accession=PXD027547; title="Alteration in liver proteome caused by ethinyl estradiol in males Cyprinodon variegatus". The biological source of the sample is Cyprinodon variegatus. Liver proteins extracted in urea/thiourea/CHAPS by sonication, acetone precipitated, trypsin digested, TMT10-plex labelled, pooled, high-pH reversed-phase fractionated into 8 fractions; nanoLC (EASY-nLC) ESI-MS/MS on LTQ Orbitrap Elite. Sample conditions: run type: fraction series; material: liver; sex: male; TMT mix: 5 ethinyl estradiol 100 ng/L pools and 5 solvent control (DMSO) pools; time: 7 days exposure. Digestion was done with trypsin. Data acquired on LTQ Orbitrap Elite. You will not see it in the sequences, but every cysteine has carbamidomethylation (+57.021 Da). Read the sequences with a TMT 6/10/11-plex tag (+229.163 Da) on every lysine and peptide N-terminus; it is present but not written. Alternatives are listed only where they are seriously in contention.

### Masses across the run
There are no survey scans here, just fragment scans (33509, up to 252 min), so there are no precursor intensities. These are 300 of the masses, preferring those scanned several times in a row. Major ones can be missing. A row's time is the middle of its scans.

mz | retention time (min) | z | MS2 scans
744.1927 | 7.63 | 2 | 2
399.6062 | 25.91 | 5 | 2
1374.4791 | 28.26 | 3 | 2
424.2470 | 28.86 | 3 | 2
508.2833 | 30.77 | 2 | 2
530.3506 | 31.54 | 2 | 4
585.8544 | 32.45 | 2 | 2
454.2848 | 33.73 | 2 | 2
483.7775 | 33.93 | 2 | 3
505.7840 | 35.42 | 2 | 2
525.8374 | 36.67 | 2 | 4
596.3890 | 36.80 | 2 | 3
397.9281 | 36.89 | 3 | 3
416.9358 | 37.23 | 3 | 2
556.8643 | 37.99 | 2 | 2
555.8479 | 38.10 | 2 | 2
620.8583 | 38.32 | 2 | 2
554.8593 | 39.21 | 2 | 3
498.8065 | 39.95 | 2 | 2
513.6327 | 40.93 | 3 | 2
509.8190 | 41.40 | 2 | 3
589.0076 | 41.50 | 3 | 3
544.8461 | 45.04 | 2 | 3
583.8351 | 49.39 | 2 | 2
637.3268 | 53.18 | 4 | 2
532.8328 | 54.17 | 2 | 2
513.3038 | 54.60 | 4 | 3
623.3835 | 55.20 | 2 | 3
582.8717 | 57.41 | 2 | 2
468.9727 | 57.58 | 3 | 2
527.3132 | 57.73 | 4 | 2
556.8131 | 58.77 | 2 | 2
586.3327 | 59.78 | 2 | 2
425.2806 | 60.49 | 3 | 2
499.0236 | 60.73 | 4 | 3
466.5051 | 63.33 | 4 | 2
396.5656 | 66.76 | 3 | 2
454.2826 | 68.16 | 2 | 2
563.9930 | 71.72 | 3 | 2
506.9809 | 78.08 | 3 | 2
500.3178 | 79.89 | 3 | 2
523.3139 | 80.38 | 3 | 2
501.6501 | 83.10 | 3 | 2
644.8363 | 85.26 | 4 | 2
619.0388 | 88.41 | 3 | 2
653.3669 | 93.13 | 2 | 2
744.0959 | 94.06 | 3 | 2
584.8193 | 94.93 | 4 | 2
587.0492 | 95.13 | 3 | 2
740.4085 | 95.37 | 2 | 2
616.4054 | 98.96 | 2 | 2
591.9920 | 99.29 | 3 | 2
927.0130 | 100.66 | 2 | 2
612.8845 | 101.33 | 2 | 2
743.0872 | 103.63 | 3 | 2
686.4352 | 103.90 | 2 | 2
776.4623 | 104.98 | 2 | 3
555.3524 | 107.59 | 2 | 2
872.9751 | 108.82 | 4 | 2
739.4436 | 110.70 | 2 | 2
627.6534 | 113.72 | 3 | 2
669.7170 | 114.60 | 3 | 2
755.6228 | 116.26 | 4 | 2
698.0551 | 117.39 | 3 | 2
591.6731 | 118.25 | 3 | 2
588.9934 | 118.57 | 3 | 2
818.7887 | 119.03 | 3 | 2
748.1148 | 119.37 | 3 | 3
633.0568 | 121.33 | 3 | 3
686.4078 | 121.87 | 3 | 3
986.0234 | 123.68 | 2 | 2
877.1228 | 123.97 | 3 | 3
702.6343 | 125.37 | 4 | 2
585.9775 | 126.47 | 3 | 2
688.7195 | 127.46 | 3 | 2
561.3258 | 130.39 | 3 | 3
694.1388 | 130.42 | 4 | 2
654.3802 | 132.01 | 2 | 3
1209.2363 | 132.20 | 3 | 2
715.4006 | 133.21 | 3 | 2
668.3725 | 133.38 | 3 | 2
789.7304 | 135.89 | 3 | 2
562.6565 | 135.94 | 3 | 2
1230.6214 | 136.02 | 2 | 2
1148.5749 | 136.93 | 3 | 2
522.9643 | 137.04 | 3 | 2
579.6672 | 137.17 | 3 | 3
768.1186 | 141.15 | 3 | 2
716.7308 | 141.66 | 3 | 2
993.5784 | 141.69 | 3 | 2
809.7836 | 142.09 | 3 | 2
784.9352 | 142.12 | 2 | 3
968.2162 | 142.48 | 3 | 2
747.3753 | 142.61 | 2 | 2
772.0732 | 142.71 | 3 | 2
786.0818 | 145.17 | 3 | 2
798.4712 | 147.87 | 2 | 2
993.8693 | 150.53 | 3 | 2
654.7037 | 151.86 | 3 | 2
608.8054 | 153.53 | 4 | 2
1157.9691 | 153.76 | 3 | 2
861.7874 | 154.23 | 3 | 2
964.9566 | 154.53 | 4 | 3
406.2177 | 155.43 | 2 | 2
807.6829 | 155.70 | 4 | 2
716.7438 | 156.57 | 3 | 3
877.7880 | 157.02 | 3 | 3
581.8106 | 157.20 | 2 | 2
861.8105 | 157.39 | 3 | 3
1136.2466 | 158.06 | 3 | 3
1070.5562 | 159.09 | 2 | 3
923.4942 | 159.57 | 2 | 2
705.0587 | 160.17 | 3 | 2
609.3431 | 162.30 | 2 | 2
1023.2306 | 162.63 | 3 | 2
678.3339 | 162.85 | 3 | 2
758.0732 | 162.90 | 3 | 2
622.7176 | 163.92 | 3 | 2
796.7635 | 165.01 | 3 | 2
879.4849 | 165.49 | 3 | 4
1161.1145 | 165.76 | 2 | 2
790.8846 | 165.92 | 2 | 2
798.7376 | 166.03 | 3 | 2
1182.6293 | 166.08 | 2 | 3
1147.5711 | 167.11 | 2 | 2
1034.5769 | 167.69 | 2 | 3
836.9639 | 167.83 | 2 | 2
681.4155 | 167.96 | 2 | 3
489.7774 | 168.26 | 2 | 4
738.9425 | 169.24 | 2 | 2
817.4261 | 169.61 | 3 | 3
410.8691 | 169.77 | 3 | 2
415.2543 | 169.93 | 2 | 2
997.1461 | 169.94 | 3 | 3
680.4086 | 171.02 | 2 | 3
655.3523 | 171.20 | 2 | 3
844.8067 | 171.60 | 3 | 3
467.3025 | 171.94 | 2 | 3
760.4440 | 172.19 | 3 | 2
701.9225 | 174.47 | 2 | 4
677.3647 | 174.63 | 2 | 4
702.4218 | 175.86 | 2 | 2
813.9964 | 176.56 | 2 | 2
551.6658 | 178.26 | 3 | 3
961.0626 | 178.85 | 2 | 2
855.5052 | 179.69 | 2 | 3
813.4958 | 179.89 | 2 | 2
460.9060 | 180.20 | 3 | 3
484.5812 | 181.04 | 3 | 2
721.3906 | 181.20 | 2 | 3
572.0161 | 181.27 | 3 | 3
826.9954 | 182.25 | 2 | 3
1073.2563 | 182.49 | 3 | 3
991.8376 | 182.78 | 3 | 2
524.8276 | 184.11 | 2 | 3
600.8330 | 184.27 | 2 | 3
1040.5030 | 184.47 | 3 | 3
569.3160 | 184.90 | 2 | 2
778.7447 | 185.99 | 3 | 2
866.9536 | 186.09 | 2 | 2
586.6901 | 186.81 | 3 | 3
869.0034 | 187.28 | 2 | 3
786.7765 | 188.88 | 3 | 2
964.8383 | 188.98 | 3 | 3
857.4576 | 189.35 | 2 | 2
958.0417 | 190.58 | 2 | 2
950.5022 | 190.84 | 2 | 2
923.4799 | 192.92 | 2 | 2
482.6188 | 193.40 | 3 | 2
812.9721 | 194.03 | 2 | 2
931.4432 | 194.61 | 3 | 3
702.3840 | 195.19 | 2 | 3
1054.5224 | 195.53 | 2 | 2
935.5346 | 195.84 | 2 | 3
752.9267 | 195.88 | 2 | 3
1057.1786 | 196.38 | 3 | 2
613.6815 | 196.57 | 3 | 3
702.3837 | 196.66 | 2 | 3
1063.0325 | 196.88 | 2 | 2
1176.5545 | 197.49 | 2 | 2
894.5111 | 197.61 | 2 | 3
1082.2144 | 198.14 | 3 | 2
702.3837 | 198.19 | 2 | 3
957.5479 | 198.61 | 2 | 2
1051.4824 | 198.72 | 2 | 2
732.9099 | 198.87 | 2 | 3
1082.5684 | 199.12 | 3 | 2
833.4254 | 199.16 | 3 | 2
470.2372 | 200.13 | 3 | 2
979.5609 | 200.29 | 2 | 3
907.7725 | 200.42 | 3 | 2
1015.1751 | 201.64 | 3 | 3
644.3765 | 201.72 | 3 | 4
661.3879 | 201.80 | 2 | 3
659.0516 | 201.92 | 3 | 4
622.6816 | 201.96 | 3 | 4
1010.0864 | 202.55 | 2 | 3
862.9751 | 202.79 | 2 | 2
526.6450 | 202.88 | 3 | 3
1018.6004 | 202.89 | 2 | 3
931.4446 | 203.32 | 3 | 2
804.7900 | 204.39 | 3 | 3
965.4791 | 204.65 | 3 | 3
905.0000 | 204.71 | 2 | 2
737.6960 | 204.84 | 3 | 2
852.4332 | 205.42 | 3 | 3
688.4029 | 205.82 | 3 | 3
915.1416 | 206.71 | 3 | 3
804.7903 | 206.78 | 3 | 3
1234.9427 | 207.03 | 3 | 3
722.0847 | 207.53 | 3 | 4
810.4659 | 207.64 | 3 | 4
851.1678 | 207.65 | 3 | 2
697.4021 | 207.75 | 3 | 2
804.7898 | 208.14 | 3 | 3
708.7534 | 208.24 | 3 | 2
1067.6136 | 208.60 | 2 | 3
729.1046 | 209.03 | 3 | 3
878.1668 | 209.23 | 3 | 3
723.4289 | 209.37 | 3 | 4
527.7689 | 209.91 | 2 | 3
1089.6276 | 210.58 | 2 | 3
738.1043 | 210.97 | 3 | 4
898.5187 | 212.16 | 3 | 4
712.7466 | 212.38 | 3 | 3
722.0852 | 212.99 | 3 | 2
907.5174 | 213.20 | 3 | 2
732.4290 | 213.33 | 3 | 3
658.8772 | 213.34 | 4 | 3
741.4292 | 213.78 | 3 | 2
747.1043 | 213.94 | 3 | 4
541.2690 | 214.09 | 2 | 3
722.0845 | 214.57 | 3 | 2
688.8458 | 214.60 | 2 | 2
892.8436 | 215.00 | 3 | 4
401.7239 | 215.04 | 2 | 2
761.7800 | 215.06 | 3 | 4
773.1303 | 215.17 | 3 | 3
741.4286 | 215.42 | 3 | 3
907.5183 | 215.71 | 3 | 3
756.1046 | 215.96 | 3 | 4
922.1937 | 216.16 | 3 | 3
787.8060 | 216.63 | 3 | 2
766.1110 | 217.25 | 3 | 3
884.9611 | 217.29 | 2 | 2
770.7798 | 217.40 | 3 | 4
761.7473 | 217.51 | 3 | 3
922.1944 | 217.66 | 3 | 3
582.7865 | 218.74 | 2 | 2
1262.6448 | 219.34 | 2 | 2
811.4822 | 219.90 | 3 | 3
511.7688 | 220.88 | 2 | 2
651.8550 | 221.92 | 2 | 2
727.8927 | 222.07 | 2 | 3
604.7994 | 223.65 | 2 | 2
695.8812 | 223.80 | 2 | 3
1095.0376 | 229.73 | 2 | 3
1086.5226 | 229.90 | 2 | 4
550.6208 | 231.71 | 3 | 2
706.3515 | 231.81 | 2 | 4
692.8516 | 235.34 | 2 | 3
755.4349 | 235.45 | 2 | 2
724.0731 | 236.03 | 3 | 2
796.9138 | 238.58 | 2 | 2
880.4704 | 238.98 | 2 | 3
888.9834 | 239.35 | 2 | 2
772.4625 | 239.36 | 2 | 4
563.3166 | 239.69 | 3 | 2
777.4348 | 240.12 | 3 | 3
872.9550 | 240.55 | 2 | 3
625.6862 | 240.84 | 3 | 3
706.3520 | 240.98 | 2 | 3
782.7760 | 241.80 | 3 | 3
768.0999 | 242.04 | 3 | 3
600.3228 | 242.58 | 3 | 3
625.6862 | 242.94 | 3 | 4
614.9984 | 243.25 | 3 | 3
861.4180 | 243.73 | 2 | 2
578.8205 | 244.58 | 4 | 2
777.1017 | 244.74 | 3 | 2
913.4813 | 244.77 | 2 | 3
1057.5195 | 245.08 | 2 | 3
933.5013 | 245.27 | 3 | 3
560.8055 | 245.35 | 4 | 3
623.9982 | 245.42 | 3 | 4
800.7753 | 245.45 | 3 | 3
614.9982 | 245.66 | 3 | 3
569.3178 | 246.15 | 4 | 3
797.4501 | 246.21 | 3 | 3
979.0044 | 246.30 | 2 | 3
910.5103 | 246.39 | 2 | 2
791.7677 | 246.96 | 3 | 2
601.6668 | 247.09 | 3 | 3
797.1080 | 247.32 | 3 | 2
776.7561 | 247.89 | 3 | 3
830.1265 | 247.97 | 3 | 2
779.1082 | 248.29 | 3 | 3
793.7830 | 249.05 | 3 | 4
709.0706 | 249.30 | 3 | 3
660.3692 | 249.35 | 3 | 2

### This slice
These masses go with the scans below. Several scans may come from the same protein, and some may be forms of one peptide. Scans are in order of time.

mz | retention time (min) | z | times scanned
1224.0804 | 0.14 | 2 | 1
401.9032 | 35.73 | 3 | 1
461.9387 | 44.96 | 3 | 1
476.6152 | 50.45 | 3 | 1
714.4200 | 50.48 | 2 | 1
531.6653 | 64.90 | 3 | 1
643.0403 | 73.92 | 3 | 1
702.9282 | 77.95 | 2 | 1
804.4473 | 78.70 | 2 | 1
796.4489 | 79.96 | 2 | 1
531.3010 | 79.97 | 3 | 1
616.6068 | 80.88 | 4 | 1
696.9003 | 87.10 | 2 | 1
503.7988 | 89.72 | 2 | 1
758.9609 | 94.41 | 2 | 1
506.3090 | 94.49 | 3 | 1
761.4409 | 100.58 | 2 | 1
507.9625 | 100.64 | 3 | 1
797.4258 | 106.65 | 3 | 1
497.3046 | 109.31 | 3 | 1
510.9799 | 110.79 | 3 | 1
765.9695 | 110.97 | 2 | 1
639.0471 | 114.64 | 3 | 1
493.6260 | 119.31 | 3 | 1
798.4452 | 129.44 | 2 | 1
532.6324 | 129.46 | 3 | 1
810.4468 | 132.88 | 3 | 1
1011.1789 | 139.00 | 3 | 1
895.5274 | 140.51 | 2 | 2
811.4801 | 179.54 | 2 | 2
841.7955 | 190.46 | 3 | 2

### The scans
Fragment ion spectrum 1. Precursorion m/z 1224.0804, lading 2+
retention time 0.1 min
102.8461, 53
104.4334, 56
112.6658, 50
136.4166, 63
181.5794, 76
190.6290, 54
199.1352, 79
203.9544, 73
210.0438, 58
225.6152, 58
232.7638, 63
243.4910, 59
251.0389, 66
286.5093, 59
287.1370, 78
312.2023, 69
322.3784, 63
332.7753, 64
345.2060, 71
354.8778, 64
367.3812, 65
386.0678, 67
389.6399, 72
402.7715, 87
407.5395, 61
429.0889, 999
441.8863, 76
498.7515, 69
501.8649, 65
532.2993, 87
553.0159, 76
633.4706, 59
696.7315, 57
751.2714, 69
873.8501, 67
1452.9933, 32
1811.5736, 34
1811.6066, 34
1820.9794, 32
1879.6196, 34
Best match: none found

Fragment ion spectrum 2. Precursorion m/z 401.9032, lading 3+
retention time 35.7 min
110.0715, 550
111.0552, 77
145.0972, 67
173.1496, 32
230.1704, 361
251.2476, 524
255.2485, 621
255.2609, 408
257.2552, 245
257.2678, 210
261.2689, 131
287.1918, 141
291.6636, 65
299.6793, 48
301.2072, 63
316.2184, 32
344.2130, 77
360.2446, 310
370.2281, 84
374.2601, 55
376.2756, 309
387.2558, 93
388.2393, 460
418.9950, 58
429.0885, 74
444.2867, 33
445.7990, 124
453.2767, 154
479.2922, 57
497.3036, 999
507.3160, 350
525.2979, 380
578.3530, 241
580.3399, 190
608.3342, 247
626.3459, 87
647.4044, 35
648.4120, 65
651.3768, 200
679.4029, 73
Best match: GTHTAMK 99%
Protein: Electron transfer flavoprotein-ubiquinone oxidoreductase (A0A3Q2DRP8)
Assigned peaks: 497.3036 [a3]; 110.0715 [imm. H]; 388.2393 [b2]; 525.2979 [b3]; 230.1704 [cleaved tag]; 507.3160 [y2]; 360.2446 [a2]; 376.2756 [y1]; 608.3342 [b4-H2O]; 578.3530 [y3]; 287.1918 [b1]; 626.3459 [b4]; 370.2281 [b2-H2O]; 679.4029 [y4]

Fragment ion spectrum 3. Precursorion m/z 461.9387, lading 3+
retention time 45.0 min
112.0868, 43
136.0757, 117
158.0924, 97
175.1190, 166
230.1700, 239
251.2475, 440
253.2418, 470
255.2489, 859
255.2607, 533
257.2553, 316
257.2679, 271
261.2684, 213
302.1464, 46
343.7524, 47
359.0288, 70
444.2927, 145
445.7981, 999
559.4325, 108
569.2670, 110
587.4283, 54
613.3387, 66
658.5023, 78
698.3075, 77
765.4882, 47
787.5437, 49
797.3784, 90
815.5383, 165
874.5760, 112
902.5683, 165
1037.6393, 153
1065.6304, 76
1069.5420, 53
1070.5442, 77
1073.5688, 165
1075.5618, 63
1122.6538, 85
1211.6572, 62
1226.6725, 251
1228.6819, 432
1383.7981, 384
Best match: KVESYGSR 99%
Protein: Peptidyl-prolyl cis-trans isomerase (A0A3Q2DJI5)
Assigned peaks: 1383.7981 [p]; 230.1700 [cleaved tag]; 175.1190 [y1]; 815.5383 [b3]; 902.5683 [b4]; 1037.6393 [a5]; 136.0757 [imm. Y]; 874.5760 [a4]; 569.2670 [y5]; 559.4325 [a1]; 158.0924 [y1-NH3]; 797.3784 [y7]; 1122.6538 [b6]; 658.5023 [a2]; 698.3075 [y6]; 1065.6304 [b5]; 587.4283 [b1]; 787.5437 [a3]; 343.7524 [b2²⁺]; 302.1464 [y3-NH3]; 112.0868 [imm. R-NH3]

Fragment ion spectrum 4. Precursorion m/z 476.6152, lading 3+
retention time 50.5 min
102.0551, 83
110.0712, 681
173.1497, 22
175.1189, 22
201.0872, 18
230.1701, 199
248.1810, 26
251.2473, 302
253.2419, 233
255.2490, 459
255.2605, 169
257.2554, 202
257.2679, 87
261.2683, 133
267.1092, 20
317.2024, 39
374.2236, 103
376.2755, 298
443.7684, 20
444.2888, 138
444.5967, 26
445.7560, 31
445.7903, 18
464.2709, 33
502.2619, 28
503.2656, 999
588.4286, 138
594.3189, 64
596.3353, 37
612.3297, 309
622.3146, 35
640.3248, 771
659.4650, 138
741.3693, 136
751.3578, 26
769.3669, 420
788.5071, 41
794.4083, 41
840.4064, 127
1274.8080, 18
Best match: SGEHEAIVK 99%
Protein: Histamine N-methyltransferase (A0A3Q2DCM0)
Assigned peaks: 503.2656 [b3]; 640.3248 [b4]; 110.0712 [imm. H]; 769.3669 [b5]; 612.3297 [a4]; 376.2755 [y1]; 230.1701 [cleaved tag]; 588.4286 [y3]; 659.4650 [y4]; 741.3693 [a5]; 840.4064 [b6]; 374.2236 [b2]; 102.0551 [imm. E]; 788.5071 [y5]; 317.2024 [b1]; 622.3146 [b4-H2O]; 751.3578 [b5-H2O]; 267.1092 [internal EH]; 201.0872 [internal EA]

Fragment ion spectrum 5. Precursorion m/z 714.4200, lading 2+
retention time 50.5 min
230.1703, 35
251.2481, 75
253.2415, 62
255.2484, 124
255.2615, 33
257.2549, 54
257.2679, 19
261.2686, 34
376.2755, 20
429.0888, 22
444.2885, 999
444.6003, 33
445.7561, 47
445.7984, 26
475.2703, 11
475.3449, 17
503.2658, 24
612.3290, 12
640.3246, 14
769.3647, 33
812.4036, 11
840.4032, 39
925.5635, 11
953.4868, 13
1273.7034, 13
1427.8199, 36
The same neutral mass as scan 4, in a different charge state and at about the same time. The peaks in common include scan 4's b3, b4, b5, b6 and y1.
Best match: SGEHEAIVK 90%
Protein: Histamine N-methyltransferase (A0A3Q2DCM0)
Assigned peaks: 840.4032 [b6]; 1427.8199 [p]; 230.1703 [cleaved tag]; 769.3647 [b5]; 503.2658 [b3]; 376.2755 [y1]; 475.3449 [y2]; 640.3246 [b4]; 953.4868 [b7]; 612.3290 [a4]; 475.2703 [a3]; 812.4036 [a6]; 925.5635 [y6]

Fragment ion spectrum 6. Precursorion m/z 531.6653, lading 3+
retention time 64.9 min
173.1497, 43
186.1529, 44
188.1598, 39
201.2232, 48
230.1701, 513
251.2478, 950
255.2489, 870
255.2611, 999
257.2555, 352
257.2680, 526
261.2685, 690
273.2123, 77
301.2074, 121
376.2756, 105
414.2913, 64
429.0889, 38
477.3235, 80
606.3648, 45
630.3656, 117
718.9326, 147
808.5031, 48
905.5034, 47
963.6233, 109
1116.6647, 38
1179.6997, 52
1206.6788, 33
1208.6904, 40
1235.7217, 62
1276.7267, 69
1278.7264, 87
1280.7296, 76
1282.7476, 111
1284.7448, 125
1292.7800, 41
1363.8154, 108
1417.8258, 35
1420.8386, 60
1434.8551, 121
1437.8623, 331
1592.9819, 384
Best match: ALTDKETK 90%
Protein: Parvalbumin (A0A3Q2D059)
Assigned peaks: 230.1701 [cleaved tag]; 1592.9819 [p]; 301.2074 [b1]; 630.3656 [b4]; 963.6233 [y4]; 376.2756 [y1]; 477.3235 [y2]; 273.2123 [a1]; 414.2913 [b2]; 1179.6997 [y6]; 606.3648 [y3]; 1292.7800 [y7]; 1116.6647 [b6]

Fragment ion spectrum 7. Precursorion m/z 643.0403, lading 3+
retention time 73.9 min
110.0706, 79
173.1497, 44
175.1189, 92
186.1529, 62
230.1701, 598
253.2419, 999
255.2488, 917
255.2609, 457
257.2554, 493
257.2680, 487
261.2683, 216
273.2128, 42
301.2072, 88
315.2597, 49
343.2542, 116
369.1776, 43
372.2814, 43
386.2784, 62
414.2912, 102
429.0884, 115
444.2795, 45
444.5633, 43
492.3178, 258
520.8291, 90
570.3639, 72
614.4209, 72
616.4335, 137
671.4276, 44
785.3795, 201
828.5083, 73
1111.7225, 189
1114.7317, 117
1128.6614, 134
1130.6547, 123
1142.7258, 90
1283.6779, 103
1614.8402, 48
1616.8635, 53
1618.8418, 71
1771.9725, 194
Best match: LLSQNKPGPETER 90%
Protein: Chorein N-terminal domain-containing protein (A0A3Q2C9F4)
Assigned peaks: 230.1701 [cleaved tag]; 785.3795 [y7]; 1114.7317 [a6]; 343.2542 [b1]; 175.1189 [y1]; 1142.7258 [b6]; 315.2597 [a1]; 671.4276 [b4]

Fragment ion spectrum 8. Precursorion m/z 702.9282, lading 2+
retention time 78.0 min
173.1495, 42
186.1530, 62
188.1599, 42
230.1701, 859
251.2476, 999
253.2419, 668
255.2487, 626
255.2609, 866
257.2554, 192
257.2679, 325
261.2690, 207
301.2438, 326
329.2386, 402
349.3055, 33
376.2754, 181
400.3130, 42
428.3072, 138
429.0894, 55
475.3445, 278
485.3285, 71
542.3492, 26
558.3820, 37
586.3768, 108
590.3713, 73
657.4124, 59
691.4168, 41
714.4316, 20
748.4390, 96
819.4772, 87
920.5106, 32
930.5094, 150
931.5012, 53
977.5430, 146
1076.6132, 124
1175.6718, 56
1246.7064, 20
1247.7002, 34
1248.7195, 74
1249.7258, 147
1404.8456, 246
Best match: VVGTAGTDVK 99%
Protein: Prostaglandin reductase 1 (A0A3Q2D1W3)
Assigned peaks: 230.1701 [cleaved tag]; 329.2386 [b1]; 301.2438 [a1]; 475.3445 [y2]; 1404.8456 [p]; 376.2754 [y1]; 930.5094 [b8]; 977.5430 [y8]; 428.3072 [b2]; 1076.6132 [y9]; 586.3768 [b4]; 748.4390 [y5]; 819.4772 [y6]; 590.3713 [y3]; 485.3285 [b3]; 657.4124 [b5]; 400.3130 [a2]; 691.4168 [y4]; 558.3820 [a4]; 714.4316 [b6]

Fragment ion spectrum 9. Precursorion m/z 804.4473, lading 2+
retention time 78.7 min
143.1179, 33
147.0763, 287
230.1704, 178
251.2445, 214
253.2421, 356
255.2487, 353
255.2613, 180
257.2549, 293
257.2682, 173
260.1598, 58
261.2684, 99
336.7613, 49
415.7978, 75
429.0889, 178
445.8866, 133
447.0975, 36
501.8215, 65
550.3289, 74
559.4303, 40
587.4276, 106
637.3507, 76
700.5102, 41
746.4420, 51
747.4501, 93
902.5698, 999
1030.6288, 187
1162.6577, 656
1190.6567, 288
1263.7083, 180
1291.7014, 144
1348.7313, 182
Best match: KLSDQCTGLQ 99%
Protein: a variant or close relative of Tubulin alpha chain (A0A3Q2CGU9)
Assigned peaks: 902.5698 [b4]; 1162.6577 [a6]; 1190.6567 [b6]; 147.0763 [y1]; 1030.6288 [b5]; 1348.7313 [b8]; 1263.7083 [a7]; 230.1704 [cleaved tag]; 1291.7014 [b7]; 587.4276 [b1]; 637.3507 [b7-H2O²⁺]; 260.1598 [y2]; 700.5102 [b2]; 559.4303 [a1]

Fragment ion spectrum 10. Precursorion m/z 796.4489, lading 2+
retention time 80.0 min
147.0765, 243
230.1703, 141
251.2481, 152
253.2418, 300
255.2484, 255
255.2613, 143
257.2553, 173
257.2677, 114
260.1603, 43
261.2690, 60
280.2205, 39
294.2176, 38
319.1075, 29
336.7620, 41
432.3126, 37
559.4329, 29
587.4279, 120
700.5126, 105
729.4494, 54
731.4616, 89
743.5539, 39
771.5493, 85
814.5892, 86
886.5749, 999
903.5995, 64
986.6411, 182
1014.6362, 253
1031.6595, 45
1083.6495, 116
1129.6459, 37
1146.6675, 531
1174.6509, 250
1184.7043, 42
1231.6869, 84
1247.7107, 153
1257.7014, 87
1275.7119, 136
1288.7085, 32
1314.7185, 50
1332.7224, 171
Best match: KLADQCTGLQ 99%
Protein: Tubulin alpha chain (A0A3Q2CGU9)
Assigned peaks: 886.5749 [b4]; 1014.6362 [b5]; 147.0765 [y1]; 986.6411 [a5]; 1332.7224 [b8]; 1247.7107 [a7]; 230.1703 [cleaved tag]; 1275.7119 [b7]; 587.4279 [b1]; 700.5126 [b2]; 1257.7014 [b7-H2O]; 771.5493 [b3]; 1314.7185 [b8-H2O]; 260.1603 [y2]; 743.5539 [a3]; 559.4329 [a1]; 319.1075 [internal CTG]

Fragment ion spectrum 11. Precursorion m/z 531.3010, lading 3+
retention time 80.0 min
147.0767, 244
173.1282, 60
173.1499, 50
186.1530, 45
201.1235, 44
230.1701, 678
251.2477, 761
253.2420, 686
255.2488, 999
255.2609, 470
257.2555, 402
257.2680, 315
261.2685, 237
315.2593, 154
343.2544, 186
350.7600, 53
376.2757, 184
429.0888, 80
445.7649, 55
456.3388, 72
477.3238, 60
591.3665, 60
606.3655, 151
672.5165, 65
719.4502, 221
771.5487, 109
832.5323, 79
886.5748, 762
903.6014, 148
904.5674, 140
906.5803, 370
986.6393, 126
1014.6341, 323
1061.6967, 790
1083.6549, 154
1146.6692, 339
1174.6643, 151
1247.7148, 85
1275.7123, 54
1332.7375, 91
Same neutral mass as scan 10, in a different charge state and at about the same time. Shared peaks include scan 10's b3, b4, b5, b7, b8 and y1.
Best match: KLADQCTGLQ 98%
Protein: Tubulin alpha chain (A0A3Q2CGU9)
Assigned peaks: 886.5748 [b4]; 230.1701 [cleaved tag]; 1146.6692 [a6]; 1014.6341 [b5]; 147.0767 [y1]; 1174.6643 [b6]; 986.6393 [a5]; 771.5487 [b3]; 1332.7375 [b8]; 1247.7148 [a7]; 672.5165 [a2]; 1275.7123 [b7]; 350.7600 [b2²⁺]

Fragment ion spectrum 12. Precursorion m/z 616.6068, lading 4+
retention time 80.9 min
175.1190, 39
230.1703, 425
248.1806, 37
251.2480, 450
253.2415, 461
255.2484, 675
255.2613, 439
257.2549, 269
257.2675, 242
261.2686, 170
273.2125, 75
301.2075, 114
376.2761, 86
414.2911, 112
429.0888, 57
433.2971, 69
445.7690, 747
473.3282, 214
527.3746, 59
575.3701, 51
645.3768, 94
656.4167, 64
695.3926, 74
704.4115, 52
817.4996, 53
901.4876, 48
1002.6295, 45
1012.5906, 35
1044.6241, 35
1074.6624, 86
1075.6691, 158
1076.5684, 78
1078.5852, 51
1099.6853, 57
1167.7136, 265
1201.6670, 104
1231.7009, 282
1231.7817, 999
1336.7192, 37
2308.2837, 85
Best match: DCKPIEYPKPDGK 90%
Protein: Electron transfer flavoprotein-ubiquinone oxidoreductase (A0A3Q2DRP8)
Assigned peaks: 230.1703 [cleaved tag]; 1201.6670 [b6]; 645.3768 [y4]; 376.2761 [y1]; 433.2971 [y2]; 1099.6853 [y6]; 1002.6295 [y5]

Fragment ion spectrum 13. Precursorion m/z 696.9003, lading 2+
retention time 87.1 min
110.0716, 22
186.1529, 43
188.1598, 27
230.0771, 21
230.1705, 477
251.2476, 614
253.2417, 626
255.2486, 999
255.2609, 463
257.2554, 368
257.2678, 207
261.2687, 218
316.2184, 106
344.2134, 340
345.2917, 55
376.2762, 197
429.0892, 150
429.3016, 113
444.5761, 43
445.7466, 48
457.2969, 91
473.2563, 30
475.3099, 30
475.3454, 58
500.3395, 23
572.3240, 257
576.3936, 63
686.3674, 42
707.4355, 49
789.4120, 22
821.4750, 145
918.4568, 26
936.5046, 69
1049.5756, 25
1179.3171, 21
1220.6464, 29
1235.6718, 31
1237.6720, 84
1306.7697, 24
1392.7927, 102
Best match: NIN(+0.98)NMTVK 99%
Protein: Aldehyde dehydrogenase domain-containing protein (A0A3Q2FSW7)
Assigned peaks: 230.1705 [cleaved tag]; 344.2134 [b1]; 572.3240 [b3]; 376.2762 [y1]; 821.4750 [y5]; 429.3016 [a2]; 316.2184 [a1]; 1392.7927 [p]; 457.2969 [b2]; 936.5046 [y6]; 576.3936 [y3]; 475.3454 [y2]; 707.4355 [y4]; 686.3674 [b4]; 918.4568 [b6]

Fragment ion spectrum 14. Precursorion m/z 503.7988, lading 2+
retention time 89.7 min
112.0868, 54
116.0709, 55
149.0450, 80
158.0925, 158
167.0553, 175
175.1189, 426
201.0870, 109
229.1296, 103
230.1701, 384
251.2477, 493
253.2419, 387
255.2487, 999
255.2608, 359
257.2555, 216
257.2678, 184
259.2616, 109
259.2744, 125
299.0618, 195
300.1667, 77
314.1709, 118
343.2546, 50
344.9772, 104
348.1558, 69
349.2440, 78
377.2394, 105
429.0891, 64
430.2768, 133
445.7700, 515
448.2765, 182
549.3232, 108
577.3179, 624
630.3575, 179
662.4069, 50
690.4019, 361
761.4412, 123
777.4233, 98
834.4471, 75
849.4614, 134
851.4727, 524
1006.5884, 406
Best match: FAELAAR 99%
Protein: Aldehyde dehydrogenase domain-containing protein (A0A3Q2FSW7)
Assigned peaks: 577.3179 [b3]; 175.1189 [y1]; 1006.5884 [p]; 230.1701 [cleaved tag]; 690.4019 [b4]; 448.2765 [b2]; 630.3575 [y6]; 158.0925 [y1-NH3]; 430.2768 [y4]; 761.4412 [b5]; 314.1709 [internal AEL]; 549.3232 [a3]; 377.2394 [b1]; 229.1296 [y2-NH3]; 349.2440 [a1]; 300.1667 [y3-NH3]; 112.0868 [imm. R-NH3]; 662.4069 [a4]

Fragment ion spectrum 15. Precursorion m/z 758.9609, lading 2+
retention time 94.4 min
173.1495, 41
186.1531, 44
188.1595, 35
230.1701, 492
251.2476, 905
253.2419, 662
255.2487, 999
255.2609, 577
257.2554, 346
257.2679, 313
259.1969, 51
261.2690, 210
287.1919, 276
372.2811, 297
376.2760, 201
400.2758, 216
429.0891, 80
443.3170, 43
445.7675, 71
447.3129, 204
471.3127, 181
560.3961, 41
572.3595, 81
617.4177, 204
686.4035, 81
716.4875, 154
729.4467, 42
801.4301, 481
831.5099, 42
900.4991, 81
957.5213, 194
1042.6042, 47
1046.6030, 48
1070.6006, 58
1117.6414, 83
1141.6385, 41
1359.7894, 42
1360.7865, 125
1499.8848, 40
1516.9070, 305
Best match: GIATNDVGIAK 99%
Protein: Electron transfer flavoprotein-ubiquinone oxidoreductase (A0A3Q2DRP8)
Assigned peaks: 230.1701 [cleaved tag]; 801.4301 [b6]; 1516.9070 [p]; 372.2811 [a2]; 287.1919 [b1]; 400.2758 [b2]; 447.3129 [y2]; 617.4177 [y4]; 376.2760 [y1]; 957.5213 [b8]; 471.3127 [b3]; 716.4875 [y5]; 1117.6414 [y9]; 686.4035 [b5]; 900.4991 [b7]; 572.3595 [b4]; 1070.6006 [b9]; 259.1969 [a1]; 1046.6030 [y8]; 1042.6042 [a9]; 443.3170 [a3]; 831.5099 [y6]; 1141.6385 [b10]; 560.3961 [y3]

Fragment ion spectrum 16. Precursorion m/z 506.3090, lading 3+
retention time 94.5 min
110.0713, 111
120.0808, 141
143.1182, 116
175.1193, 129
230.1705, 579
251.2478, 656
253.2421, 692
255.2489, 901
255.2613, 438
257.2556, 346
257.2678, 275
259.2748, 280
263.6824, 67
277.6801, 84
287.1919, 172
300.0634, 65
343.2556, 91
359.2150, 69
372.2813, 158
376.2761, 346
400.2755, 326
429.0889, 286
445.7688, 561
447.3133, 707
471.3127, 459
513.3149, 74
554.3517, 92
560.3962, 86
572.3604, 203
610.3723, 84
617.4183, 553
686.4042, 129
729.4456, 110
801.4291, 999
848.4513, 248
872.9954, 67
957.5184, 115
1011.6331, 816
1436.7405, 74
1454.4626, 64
The same neutral mass as scan 15, in a different charge state and at about the same time. The peaks in common include that scan's b4, b5, b6, b8, y1, y2, y3 and y4.
Best match: GIATNDVGIAK 99%
Protein: Electron transfer flavoprotein-ubiquinone oxidoreductase (A0A3Q2DRP8)
Assigned peaks: 801.4291 [b6]; 447.3133 [y2]; 230.1705 [cleaved tag]; 617.4183 [y4]; 471.3127 [b3]; 376.2761 [y1]; 400.2755 [b2]; 572.3604 [b4]; 287.1919 [b1]; 372.2813 [a2]; 686.4042 [b5]; 957.5184 [b8]; 554.3517 [b4-H2O]; 560.3962 [y3]

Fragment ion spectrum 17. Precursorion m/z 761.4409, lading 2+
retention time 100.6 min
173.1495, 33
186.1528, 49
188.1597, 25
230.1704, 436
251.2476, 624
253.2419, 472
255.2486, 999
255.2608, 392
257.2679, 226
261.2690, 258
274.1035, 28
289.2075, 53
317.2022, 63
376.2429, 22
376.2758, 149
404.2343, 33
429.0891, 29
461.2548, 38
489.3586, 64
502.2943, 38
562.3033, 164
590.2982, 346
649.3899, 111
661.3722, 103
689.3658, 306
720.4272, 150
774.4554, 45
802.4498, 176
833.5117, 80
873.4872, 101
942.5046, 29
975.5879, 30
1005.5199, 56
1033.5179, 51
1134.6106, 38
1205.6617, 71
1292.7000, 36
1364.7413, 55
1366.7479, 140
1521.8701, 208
Best match: SSGEVIACLK 99%
Protein: Histamine N-methyltransferase (A0A3Q2DCM0)
Assigned peaks: 230.1704 [cleaved tag]; 590.2982 [b4]; 689.3658 [b5]; 1521.8701 [p]; 802.4498 [b6]; 562.3033 [a4]; 720.4272 [y4]; 376.2758 [y1]; 649.3899 [y3]; 661.3722 [a5]; 873.4872 [b7]; 833.5117 [y5]; 489.3586 [y2]; 317.2022 [b1]; 1005.5199 [a8]; 289.2075 [a1]; 1033.5179 [b8]; 774.4554 [a6]; 461.2548 [b3]; 404.2343 [b2]; 274.1035 [internal SGE]; 376.2429 [a2]

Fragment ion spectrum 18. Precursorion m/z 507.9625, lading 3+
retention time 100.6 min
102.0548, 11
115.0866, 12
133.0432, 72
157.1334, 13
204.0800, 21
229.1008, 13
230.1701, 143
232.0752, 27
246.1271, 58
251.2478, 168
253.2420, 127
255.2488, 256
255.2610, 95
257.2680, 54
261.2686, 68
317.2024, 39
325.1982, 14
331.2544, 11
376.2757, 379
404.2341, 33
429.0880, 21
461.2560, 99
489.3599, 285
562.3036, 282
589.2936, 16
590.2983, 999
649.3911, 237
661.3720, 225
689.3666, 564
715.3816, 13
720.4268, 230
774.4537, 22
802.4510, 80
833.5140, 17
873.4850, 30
The same neutral mass as scan 17, in a different charge state and at about the same time. Shared peaks include scan 17's b5, b6, b7, y1, y2, y3, y4 and y5.
Best match: SSGEVIACLK 99%
Protein: Histamine N-methyltransferase (A0A3Q2DCM0)
Assigned peaks: 590.2983 [b4]; 689.3666 [b5]; 376.2757 [y1]; 489.3599 [y2]; 562.3036 [a4]; 649.3911 [y3]; 720.4268 [y4]; 661.3720 [a5]; 230.1701 [cleaved tag]; 461.2560 [b3]; 802.4510 [b6]; 133.0432 [imm. C(cam)]; 317.2024 [b1]; 404.2341 [b2]; 873.4850 [b7]; 232.0752 [internal AC]; 774.4537 [a6]; 204.0800 [internal AC-CO]; 833.5140 [y5]; 325.1982 [y3²⁺]; 102.0548 [imm. E]

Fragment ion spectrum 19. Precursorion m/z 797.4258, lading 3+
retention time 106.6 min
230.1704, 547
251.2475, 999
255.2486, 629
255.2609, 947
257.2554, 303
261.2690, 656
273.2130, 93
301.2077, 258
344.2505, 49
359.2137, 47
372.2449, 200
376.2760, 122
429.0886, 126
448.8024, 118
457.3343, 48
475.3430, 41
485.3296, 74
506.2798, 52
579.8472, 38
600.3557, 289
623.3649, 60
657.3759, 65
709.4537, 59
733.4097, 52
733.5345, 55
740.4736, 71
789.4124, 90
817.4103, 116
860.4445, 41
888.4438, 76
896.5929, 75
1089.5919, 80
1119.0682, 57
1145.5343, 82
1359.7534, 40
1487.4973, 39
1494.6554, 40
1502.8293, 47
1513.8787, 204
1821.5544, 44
Best match: AALDGCAAADSFDYKK 99%
Protein: Parvalbumin (A0A3Q2D059)
Assigned peaks: 230.1704 [cleaved tag]; 600.3557 [b4]; 301.2077 [b1]; 372.2449 [b2]; 376.2760 [y1]; 448.8024 [y3²⁺]; 817.4103 [b6]; 273.2130 [a1]; 789.4124 [a6]; 1145.5343 [b10]; 888.4438 [b7]; 896.5929 [y3]; 485.3296 [b3]; 657.3759 [b5]; 623.3649 [y6²⁺]; 733.5345 [y2]; 344.2505 [a2]; 457.3343 [a3]; 1502.8293 [y9]; 860.4445 [a7]; 579.8472 [y5²⁺]

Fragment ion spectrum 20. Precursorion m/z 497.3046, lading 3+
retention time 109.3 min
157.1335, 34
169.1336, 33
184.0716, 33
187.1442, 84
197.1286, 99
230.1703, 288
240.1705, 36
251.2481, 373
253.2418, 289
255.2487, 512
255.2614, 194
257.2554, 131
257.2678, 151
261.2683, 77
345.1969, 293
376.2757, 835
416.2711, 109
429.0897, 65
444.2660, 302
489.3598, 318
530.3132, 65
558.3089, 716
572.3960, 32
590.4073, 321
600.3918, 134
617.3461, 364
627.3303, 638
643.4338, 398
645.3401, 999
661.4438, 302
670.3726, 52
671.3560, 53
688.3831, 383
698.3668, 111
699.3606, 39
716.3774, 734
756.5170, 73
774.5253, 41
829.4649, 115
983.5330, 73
Best match: DVNSAIATIK 99%
Protein: Tubulin alpha chain (A0A3Q2CGU9)
Assigned peaks: 645.3401 [b4]; 376.2757 [y1]; 716.3774 [b5]; 558.3089 [b3]; 627.3303 [b4-H2O]; 643.4338 [y4-H2O]; 688.3831 [a5]; 617.3461 [a4]; 590.4073 [y3]; 489.3598 [y2]; 444.2660 [b2]; 661.4438 [y4]; 345.1969 [b1]; 230.1703 [cleaved tag]; 829.4649 [b6]; 698.3668 [b5-H2O]; 416.2711 [a2]; 983.5330 [b8-H2O]; 756.5170 [y5-H2O]; 530.3132 [a3]; 774.5253 [y5]; 572.3960 [y3-H2O]

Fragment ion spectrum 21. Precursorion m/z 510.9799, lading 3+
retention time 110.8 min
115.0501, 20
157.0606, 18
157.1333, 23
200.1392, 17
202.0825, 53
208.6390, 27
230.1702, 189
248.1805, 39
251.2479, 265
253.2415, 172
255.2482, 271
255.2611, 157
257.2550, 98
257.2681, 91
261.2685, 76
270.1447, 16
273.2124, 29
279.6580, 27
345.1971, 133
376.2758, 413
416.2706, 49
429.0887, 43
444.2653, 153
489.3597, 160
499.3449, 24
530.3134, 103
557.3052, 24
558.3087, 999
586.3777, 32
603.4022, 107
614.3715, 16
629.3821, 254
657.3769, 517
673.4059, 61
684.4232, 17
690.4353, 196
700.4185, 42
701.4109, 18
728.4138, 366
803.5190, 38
Best match: DVNVAISNIK 99%
Protein: a variant or close relative of Tubulin alpha chain (A0A3Q2CGU9)
Assigned peaks: 558.3087 [b3]; 657.3769 [b4]; 376.2758 [y1]; 728.4138 [b5]; 629.3821 [a4]; 690.4353 [y4]; 230.1702 [cleaved tag]; 489.3597 [y2]; 444.2653 [b2]; 345.1971 [b1]; 603.4022 [y3]; 530.3134 [a3]; 673.4059 [y4-NH3]; 202.0825 [internal SN]; 416.2706 [a2]; 700.4185 [a5]; 803.5190 [y5]; 586.3777 [y3-NH3]

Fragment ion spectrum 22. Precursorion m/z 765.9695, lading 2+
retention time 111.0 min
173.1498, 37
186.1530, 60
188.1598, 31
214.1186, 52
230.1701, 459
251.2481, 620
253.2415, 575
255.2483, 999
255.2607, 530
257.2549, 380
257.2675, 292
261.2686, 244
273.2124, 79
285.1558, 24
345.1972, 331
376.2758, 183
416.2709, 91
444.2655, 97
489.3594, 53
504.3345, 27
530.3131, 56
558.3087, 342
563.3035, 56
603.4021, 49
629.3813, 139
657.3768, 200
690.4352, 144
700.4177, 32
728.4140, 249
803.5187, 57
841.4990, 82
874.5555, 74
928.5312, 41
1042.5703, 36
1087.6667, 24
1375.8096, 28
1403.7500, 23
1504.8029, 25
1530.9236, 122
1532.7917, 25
Same neutral mass as scan 21, at another charge and at about the same time. The peaks in common include scan 21's b3, b4, b5, y1, y2, y3, y4 and y5.
Best match: DVNVAISNIK 99%
Protein: a variant or close relative of Tubulin alpha chain (A0A3Q2CGU9)
Assigned peaks: 230.1701 [cleaved tag]; 558.3087 [b3]; 345.1972 [b1]; 728.4140 [b5]; 657.3768 [b4]; 376.2758 [y1]; 690.4352 [y4]; 629.3813 [a4]; 1530.9236 [p]; 444.2655 [b2]; 416.2709 [a2]; 841.4990 [b6]; 874.5555 [y6]; 803.5187 [y5]; 530.3131 [a3]; 489.3594 [y2]; 603.4021 [y3]; 928.5312 [b7]; 1042.5703 [b8]; 700.4177 [a5]; 285.1558 [internal NVA]; 1087.6667 [y8]

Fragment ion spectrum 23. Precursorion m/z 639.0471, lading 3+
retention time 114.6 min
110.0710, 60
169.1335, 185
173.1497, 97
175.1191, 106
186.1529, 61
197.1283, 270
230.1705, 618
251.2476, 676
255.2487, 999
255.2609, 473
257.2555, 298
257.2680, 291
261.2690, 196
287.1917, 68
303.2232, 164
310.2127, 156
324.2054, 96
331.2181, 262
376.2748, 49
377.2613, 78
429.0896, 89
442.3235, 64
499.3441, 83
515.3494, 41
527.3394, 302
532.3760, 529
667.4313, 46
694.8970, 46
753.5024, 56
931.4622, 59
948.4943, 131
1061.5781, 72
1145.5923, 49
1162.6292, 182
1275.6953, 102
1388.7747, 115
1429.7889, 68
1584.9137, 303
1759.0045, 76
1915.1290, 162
Best match: TPVLLTLGEDDKR 99%
Protein: Acylamino-acid-releasing enzyme (A0A3Q2E8I8)
Assigned peaks: 230.1705 [cleaved tag]; 532.3760 [y2]; 1584.9137 [y12]; 527.3394 [b3]; 331.2181 [b1]; 1162.6292 [y8]; 303.2232 [a1]; 1915.1290 [p]; 310.2127 [internal PVL]; 948.4943 [y6]; 175.1191 [y1]; 324.2054 [y3²⁺]; 499.3441 [a3]; 1061.5781 [y7]; 931.4622 [y6-NH3]; 753.5024 [b5]; 1145.5923 [y8-NH3]; 694.8970 [y10²⁺]; 515.3494 [y2-NH3]

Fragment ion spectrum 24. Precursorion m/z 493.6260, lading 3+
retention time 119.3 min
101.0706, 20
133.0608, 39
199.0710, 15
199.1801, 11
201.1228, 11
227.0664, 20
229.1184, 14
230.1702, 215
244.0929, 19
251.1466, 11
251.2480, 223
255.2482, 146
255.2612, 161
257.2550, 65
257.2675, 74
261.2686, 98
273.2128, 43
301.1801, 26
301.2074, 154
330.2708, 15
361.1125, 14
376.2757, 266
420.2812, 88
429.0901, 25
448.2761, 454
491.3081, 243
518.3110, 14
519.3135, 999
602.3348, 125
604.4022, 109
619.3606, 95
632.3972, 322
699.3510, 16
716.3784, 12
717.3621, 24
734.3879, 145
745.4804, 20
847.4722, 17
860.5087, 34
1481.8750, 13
Best match: AFAIIDQDK 99%
Protein: a variant or close relative of Parvalbumin (A0A3Q2D059)
Assigned peaks: 519.3135 [b3]; 448.2761 [b2]; 632.3972 [b4]; 376.2757 [y1]; 491.3081 [y2]; 230.1702 [cleaved tag]; 301.2074 [b1]; 734.3879 [y4]; 602.3348 [y3-NH3]; 604.4022 [a4]; 619.3606 [y3]; 420.2812 [a2]; 273.2128 [a1]; 860.5087 [b6]; 301.1801 [y3-H2O²⁺]; 717.3621 [y4-NH3]; 745.4804 [b5]; 101.0706 [imm. Q]; 244.0929 [internal DQ]; 847.4722 [y5]; 229.1184 [internal ID]; 716.3784 [y4-H2O]; 201.1228 [internal ID-CO]

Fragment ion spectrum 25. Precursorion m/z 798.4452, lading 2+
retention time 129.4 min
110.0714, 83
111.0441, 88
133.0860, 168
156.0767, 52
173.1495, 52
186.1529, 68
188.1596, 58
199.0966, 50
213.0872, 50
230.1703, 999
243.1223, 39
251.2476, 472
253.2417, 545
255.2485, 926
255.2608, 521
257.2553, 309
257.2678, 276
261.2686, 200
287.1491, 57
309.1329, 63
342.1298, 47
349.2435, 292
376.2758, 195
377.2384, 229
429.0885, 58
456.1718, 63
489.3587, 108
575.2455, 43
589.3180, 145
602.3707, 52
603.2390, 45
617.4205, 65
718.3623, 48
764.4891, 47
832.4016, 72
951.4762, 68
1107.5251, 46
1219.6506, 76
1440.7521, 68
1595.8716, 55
Best match: FPDENFQLK 99%
Protein: Peptidyl-prolyl cis-trans isomerase (A0A3Q2DJI5)
Assigned peaks: 230.1703 [cleaved tag]; 349.2435 [a1]; 377.2384 [b1]; 376.2758 [y1]; 589.3180 [b3]; 489.3587 [y2]; 1219.6506 [y8]; 832.4016 [b5]; 617.4205 [y3]; 718.3623 [b4]; 764.4891 [y4]; 1107.5251 [b7]

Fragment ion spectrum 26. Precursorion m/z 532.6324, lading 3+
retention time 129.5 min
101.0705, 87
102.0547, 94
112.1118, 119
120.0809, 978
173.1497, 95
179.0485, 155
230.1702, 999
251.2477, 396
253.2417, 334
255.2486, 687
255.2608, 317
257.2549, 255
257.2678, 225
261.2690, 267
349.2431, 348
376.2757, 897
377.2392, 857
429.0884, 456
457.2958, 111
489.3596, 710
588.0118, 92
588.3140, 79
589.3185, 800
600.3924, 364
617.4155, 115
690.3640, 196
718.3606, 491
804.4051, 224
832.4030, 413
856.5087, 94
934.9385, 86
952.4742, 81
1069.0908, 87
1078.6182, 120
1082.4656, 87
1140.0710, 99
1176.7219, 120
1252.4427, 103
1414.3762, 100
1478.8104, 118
The same neutral mass as scan 25, at another charge and at about the same time. The peaks in common include that scan's b1, b3, b4, b5, y1, y2 and y3.
Best match: FPDENFQLK 99%
Protein: Peptidyl-prolyl cis-trans isomerase (A0A3Q2DJI5)
Assigned peaks: 230.1702 [cleaved tag]; 120.0809 [imm. F]; 376.2757 [y1]; 377.2392 [b1]; 589.3185 [b3]; 489.3596 [y2]; 718.3606 [b4]; 832.4030 [b5]; 600.3924 [y3-NH3]; 349.2431 [a1]; 804.4051 [a5]; 690.3640 [a4]; 617.4155 [y3]; 102.0547 [imm. E]; 101.0705 [imm. Q]

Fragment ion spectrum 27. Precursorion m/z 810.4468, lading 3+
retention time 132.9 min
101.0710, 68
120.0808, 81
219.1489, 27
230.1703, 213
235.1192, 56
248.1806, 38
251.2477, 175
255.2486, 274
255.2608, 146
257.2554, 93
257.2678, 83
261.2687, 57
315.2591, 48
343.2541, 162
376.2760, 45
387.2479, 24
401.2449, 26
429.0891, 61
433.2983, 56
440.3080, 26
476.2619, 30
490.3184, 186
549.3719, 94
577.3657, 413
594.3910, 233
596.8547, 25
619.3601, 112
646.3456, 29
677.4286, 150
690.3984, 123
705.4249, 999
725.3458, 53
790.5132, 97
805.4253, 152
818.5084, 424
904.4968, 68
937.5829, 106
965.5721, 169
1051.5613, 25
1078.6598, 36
Best match: IPHQLFINGEFVDAEGGK 99%
Protein: Aldehyde dehydrogenase domain-containing protein (A0A3Q2FSW7)
Assigned peaks: 705.4249 [b4]; 818.5084 [b5]; 577.3657 [b3]; 230.1703 [cleaved tag]; 490.3184 [y3]; 965.5721 [b6]; 343.2541 [b1]; 805.4253 [y6]; 677.4286 [a4]; 690.3984 [y5]; 619.3601 [y4]; 937.5829 [a6]; 790.5132 [a5]; 549.3719 [a3]; 120.0808 [imm. F]; 101.0710 [imm. Q]; 904.4968 [y7]; 235.1192 [internal PH]; 433.2983 [y2]; 315.2591 [a1]; 376.2760 [y1]; 1078.6598 [b7]; 476.2619 [internal PHQL]; 401.2449 [b5-NH3²⁺]; 440.3080 [b2]; 1051.5613 [y8]; 596.8547 [b8²⁺]

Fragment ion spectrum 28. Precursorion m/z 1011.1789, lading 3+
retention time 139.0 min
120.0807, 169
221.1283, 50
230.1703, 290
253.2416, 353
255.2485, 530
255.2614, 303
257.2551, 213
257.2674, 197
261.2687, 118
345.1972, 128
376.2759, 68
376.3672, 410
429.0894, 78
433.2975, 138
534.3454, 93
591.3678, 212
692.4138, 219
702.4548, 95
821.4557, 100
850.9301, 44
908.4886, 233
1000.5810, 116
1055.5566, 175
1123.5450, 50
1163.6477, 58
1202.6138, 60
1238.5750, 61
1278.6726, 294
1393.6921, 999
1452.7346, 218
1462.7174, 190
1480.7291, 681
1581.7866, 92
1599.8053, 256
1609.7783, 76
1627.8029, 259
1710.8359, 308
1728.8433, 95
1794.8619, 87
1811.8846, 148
Best match: DKPSGGYDDSFTTFFSETGTGK 99%
Protein: a variant or close relative of Tubulin alpha chain (A0A3Q2CGU9)
Assigned peaks: 1393.6921 [b9]; 1480.7291 [b10]; 1710.8359 [b12-H2O]; 1278.6726 [b8]; 230.1703 [cleaved tag]; 1627.8029 [b11]; 1599.8053 [a11]; 908.4886 [y7]; 692.4138 [y5]; 1452.7346 [a10]; 591.3678 [y4]; 1462.7174 [b10-H2O]; 1055.5566 [y8]; 120.0807 [imm. F]; 1811.8846 [b13-H2O]; 433.2975 [y2]; 345.1972 [b1]; 1000.5810 [b6]; 821.4557 [y6]; 702.4548 [b2]; 1728.8433 [b12]; 534.3454 [y3]; 1609.7783 [b11-H2O]; 376.2759 [y1]; 1163.6477 [b7]

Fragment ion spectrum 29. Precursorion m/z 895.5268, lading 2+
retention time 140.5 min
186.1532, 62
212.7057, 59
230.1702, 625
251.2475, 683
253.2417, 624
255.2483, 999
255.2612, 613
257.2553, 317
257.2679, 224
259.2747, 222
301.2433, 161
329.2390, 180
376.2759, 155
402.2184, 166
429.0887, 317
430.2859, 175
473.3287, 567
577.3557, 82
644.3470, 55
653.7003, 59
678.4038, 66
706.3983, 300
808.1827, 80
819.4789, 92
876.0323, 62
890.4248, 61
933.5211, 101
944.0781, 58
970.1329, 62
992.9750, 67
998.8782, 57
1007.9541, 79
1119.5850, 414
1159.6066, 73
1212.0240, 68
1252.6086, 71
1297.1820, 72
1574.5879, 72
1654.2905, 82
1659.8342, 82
Best match: VTFELNADVVPK 99%
Protein: Peptidyl-prolyl cis-trans isomerase (A0A3Q2DJI5)
Assigned peaks: 230.1702 [cleaved tag]; 473.3287 [y2]; 1119.5850 [b8]; 706.3983 [b4]; 329.2390 [b1]; 430.2859 [b2]; 301.2433 [a1]; 376.2759 [y1]; 933.5211 [b6]; 819.4789 [b5]; 577.3557 [b3]; 678.4038 [a4]

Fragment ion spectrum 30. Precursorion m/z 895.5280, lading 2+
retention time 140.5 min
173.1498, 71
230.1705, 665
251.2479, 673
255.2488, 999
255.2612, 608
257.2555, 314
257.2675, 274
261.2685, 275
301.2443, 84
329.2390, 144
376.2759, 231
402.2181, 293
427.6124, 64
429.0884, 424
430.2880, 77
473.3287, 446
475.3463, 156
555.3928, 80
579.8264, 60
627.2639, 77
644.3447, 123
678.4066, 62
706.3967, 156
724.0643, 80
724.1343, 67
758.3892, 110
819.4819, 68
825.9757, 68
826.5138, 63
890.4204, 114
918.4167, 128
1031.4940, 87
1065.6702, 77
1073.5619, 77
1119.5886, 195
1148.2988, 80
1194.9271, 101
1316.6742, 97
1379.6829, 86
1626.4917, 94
The same precursor as scan 29 and at about the same time. The peaks in common include that scan's b1, b2, b4, b5, b8, y1 and y2.
Best match: VTFELNADVVPK 99%
Protein: Peptidyl-prolyl cis-trans isomerase (A0A3Q2DJI5)
Assigned peaks: 230.1705 [cleaved tag]; 473.3287 [y2]; 376.2759 [y1]; 1119.5886 [b8]; 706.3967 [b4]; 329.2390 [b1]; 301.2443 [a1]; 430.2880 [b2]; 819.4819 [b5]; 678.4066 [a4]
Probable second peptide in the scan: GDIENCLTAIVK (2+), giving 402.2181 [b2]; 475.3463 [y2]; 644.3447 [b4]; 758.3892 [b5]; 918.4167 [b6]; 1316.6742 [b10]

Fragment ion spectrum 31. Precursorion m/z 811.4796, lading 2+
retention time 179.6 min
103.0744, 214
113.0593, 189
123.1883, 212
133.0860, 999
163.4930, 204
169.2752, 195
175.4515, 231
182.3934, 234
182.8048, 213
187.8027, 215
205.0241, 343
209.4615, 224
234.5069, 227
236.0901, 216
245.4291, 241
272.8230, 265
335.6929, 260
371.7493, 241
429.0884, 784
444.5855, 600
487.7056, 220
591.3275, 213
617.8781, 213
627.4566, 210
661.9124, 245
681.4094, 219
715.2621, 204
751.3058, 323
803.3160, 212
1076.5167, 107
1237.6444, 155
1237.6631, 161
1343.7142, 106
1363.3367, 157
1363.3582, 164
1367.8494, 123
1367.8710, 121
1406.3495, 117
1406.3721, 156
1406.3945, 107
Best match: none found

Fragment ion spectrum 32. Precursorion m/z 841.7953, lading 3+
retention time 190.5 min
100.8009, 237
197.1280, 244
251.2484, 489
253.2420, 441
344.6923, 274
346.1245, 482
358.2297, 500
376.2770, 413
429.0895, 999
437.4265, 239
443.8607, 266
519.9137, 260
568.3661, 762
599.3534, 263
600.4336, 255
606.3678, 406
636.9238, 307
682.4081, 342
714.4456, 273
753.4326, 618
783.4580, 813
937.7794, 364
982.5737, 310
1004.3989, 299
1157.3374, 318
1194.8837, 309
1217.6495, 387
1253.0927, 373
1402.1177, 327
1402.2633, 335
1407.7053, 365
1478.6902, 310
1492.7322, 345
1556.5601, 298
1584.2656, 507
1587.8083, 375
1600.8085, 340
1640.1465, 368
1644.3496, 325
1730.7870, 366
Best match: GAPLNTPVTEDVFSIFTEK 90%
Protein: Electron transfer flavoprotein-ubiquinone oxidoreductase (A0A3Q2DRP8)
Assigned peaks: 783.4580 [b6]; 568.3661 [b4]; 753.4326 [y4]; 358.2297 [b2]; 346.1245 [internal TED]; 376.2770 [y1]; 606.3678 [y3]; 682.4081 [b5]

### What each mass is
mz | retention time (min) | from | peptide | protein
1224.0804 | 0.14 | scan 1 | unknown | -
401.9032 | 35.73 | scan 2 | GTHTAMK | Electron transfer flavoprotein-ubiquinone oxidoreductase (A0A3Q2DRP8)
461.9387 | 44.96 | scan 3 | KVESYGSR | Peptidyl-prolyl cis-trans isomerase (A0A3Q2DJI5)
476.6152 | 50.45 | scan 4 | SGEHEAIVK | Histamine N-methyltransferase (A0A3Q2DCM0)
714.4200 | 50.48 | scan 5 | SGEHEAIVK | Histamine N-methyltransferase (A0A3Q2DCM0)
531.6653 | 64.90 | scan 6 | ALTDKETK | Parvalbumin (A0A3Q2D059)
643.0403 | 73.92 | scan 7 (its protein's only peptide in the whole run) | LLSQNKPGPETER | Chorein N-terminal domain-containing protein (A0A3Q2C9F4) (rests on one peptide)
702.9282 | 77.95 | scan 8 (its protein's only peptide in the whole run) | VVGTAGTDVK | Prostaglandin reductase 1 (A0A3Q2D1W3) (rests on one peptide)
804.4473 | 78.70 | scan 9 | KLSDQCTGLQ | a variant or close relative of Tubulin alpha chain (A0A3Q2CGU9)
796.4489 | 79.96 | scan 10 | KLADQCTGLQ | Tubulin alpha chain (A0A3Q2CGU9)
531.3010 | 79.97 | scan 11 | KLADQCTGLQ | Tubulin alpha chain (A0A3Q2CGU9)
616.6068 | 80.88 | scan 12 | DCKPIEYPKPDGK | Electron transfer flavoprotein-ubiquinone oxidoreductase (A0A3Q2DRP8)
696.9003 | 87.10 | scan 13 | NIN(+0.98)NMTVK | Aldehyde dehydrogenase domain-containing protein (A0A3Q2FSW7)
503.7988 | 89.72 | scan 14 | FAELAAR | Aldehyde dehydrogenase domain-containing protein (A0A3Q2FSW7)
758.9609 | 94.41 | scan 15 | GIATNDVGIAK | Electron transfer flavoprotein-ubiquinone oxidoreductase (A0A3Q2DRP8)
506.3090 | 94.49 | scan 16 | GIATNDVGIAK | Electron transfer flavoprotein-ubiquinone oxidoreductase (A0A3Q2DRP8)
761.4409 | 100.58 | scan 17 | SSGEVIACLK | Histamine N-methyltransferase (A0A3Q2DCM0)
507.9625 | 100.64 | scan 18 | SSGEVIACLK | Histamine N-methyltransferase (A0A3Q2DCM0)
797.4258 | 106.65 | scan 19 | AALDGCAAADSFDYKK | Parvalbumin (A0A3Q2D059)
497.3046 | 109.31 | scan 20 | DVNSAIATIK | Tubulin alpha chain (A0A3Q2CGU9)
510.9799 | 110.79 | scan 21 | DVNVAISNIK | a variant or close relative of Tubulin alpha chain (A0A3Q2CGU9)
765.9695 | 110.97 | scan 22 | DVNVAISNIK | a variant or close relative of Tubulin alpha chain (A0A3Q2CGU9)
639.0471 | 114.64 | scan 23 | TPVLLTLGEDDKR | Acylamino-acid-releasing enzyme (A0A3Q2E8I8)
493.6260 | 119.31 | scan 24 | AFAIIDQDK | a variant or close relative of Parvalbumin (A0A3Q2D059)
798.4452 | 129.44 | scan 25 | FPDENFQLK | Peptidyl-prolyl cis-trans isomerase (A0A3Q2DJI5)
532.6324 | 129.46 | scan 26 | FPDENFQLK | Peptidyl-prolyl cis-trans isomerase (A0A3Q2DJI5)
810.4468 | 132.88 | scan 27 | IPHQLFINGEFVDAEGGK | Aldehyde dehydrogenase domain-containing protein (A0A3Q2FSW7)
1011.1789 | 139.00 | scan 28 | DKPSGGYDDSFTTFFSETGTGK | a variant or close relative of Tubulin alpha chain (A0A3Q2CGU9)
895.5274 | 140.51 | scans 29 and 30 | VTFELNADVVPK | Peptidyl-prolyl cis-trans isomerase (A0A3Q2DJI5)
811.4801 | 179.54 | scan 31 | unknown | -
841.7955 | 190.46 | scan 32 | GAPLNTPVTEDVFSIFTEK | Electron transfer flavoprotein-ubiquinone oxidoreductase (A0A3Q2DRP8)

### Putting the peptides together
- Scans 2, 12, 15, 16 and 32: 4 peptides of Electron transfer flavoprotein-ubiquinone oxidoreductase (A0A3Q2DRP8). These scans cover residues 140-158, 218-228, 404-410 and 506-518 of its 622 residues.
- Scans 3, 25, 26, 29 and 30: 3 peptides of Peptidyl-prolyl cis-trans isomerase (A0A3Q2DJI5). These scans cover residues 48-59, 111-119 and 169-176 of its 193 residues.
- Scans 4, 5, 17 and 18: 2 peptides of Histamine N-methyltransferase (A0A3Q2DCM0). These scans cover residues 25-33 and 200-209 of its 291 residues.
- Scans 6, 19 and 24: 3 peptides of Parvalbumin (A0A3Q2D059) or of its close relatives.
- Scans 9, 10, 11, 20, 21, 22 and 28: 5 peptides of Tubulin alpha chain (A0A3Q2CGU9) or of its close relatives.
- Scans 13, 14 and 27: 3 peptides of Aldehyde dehydrogenase domain-containing protein (A0A3Q2FSW7). These scans cover residues 9-34 and 184-190 of its 216 residues.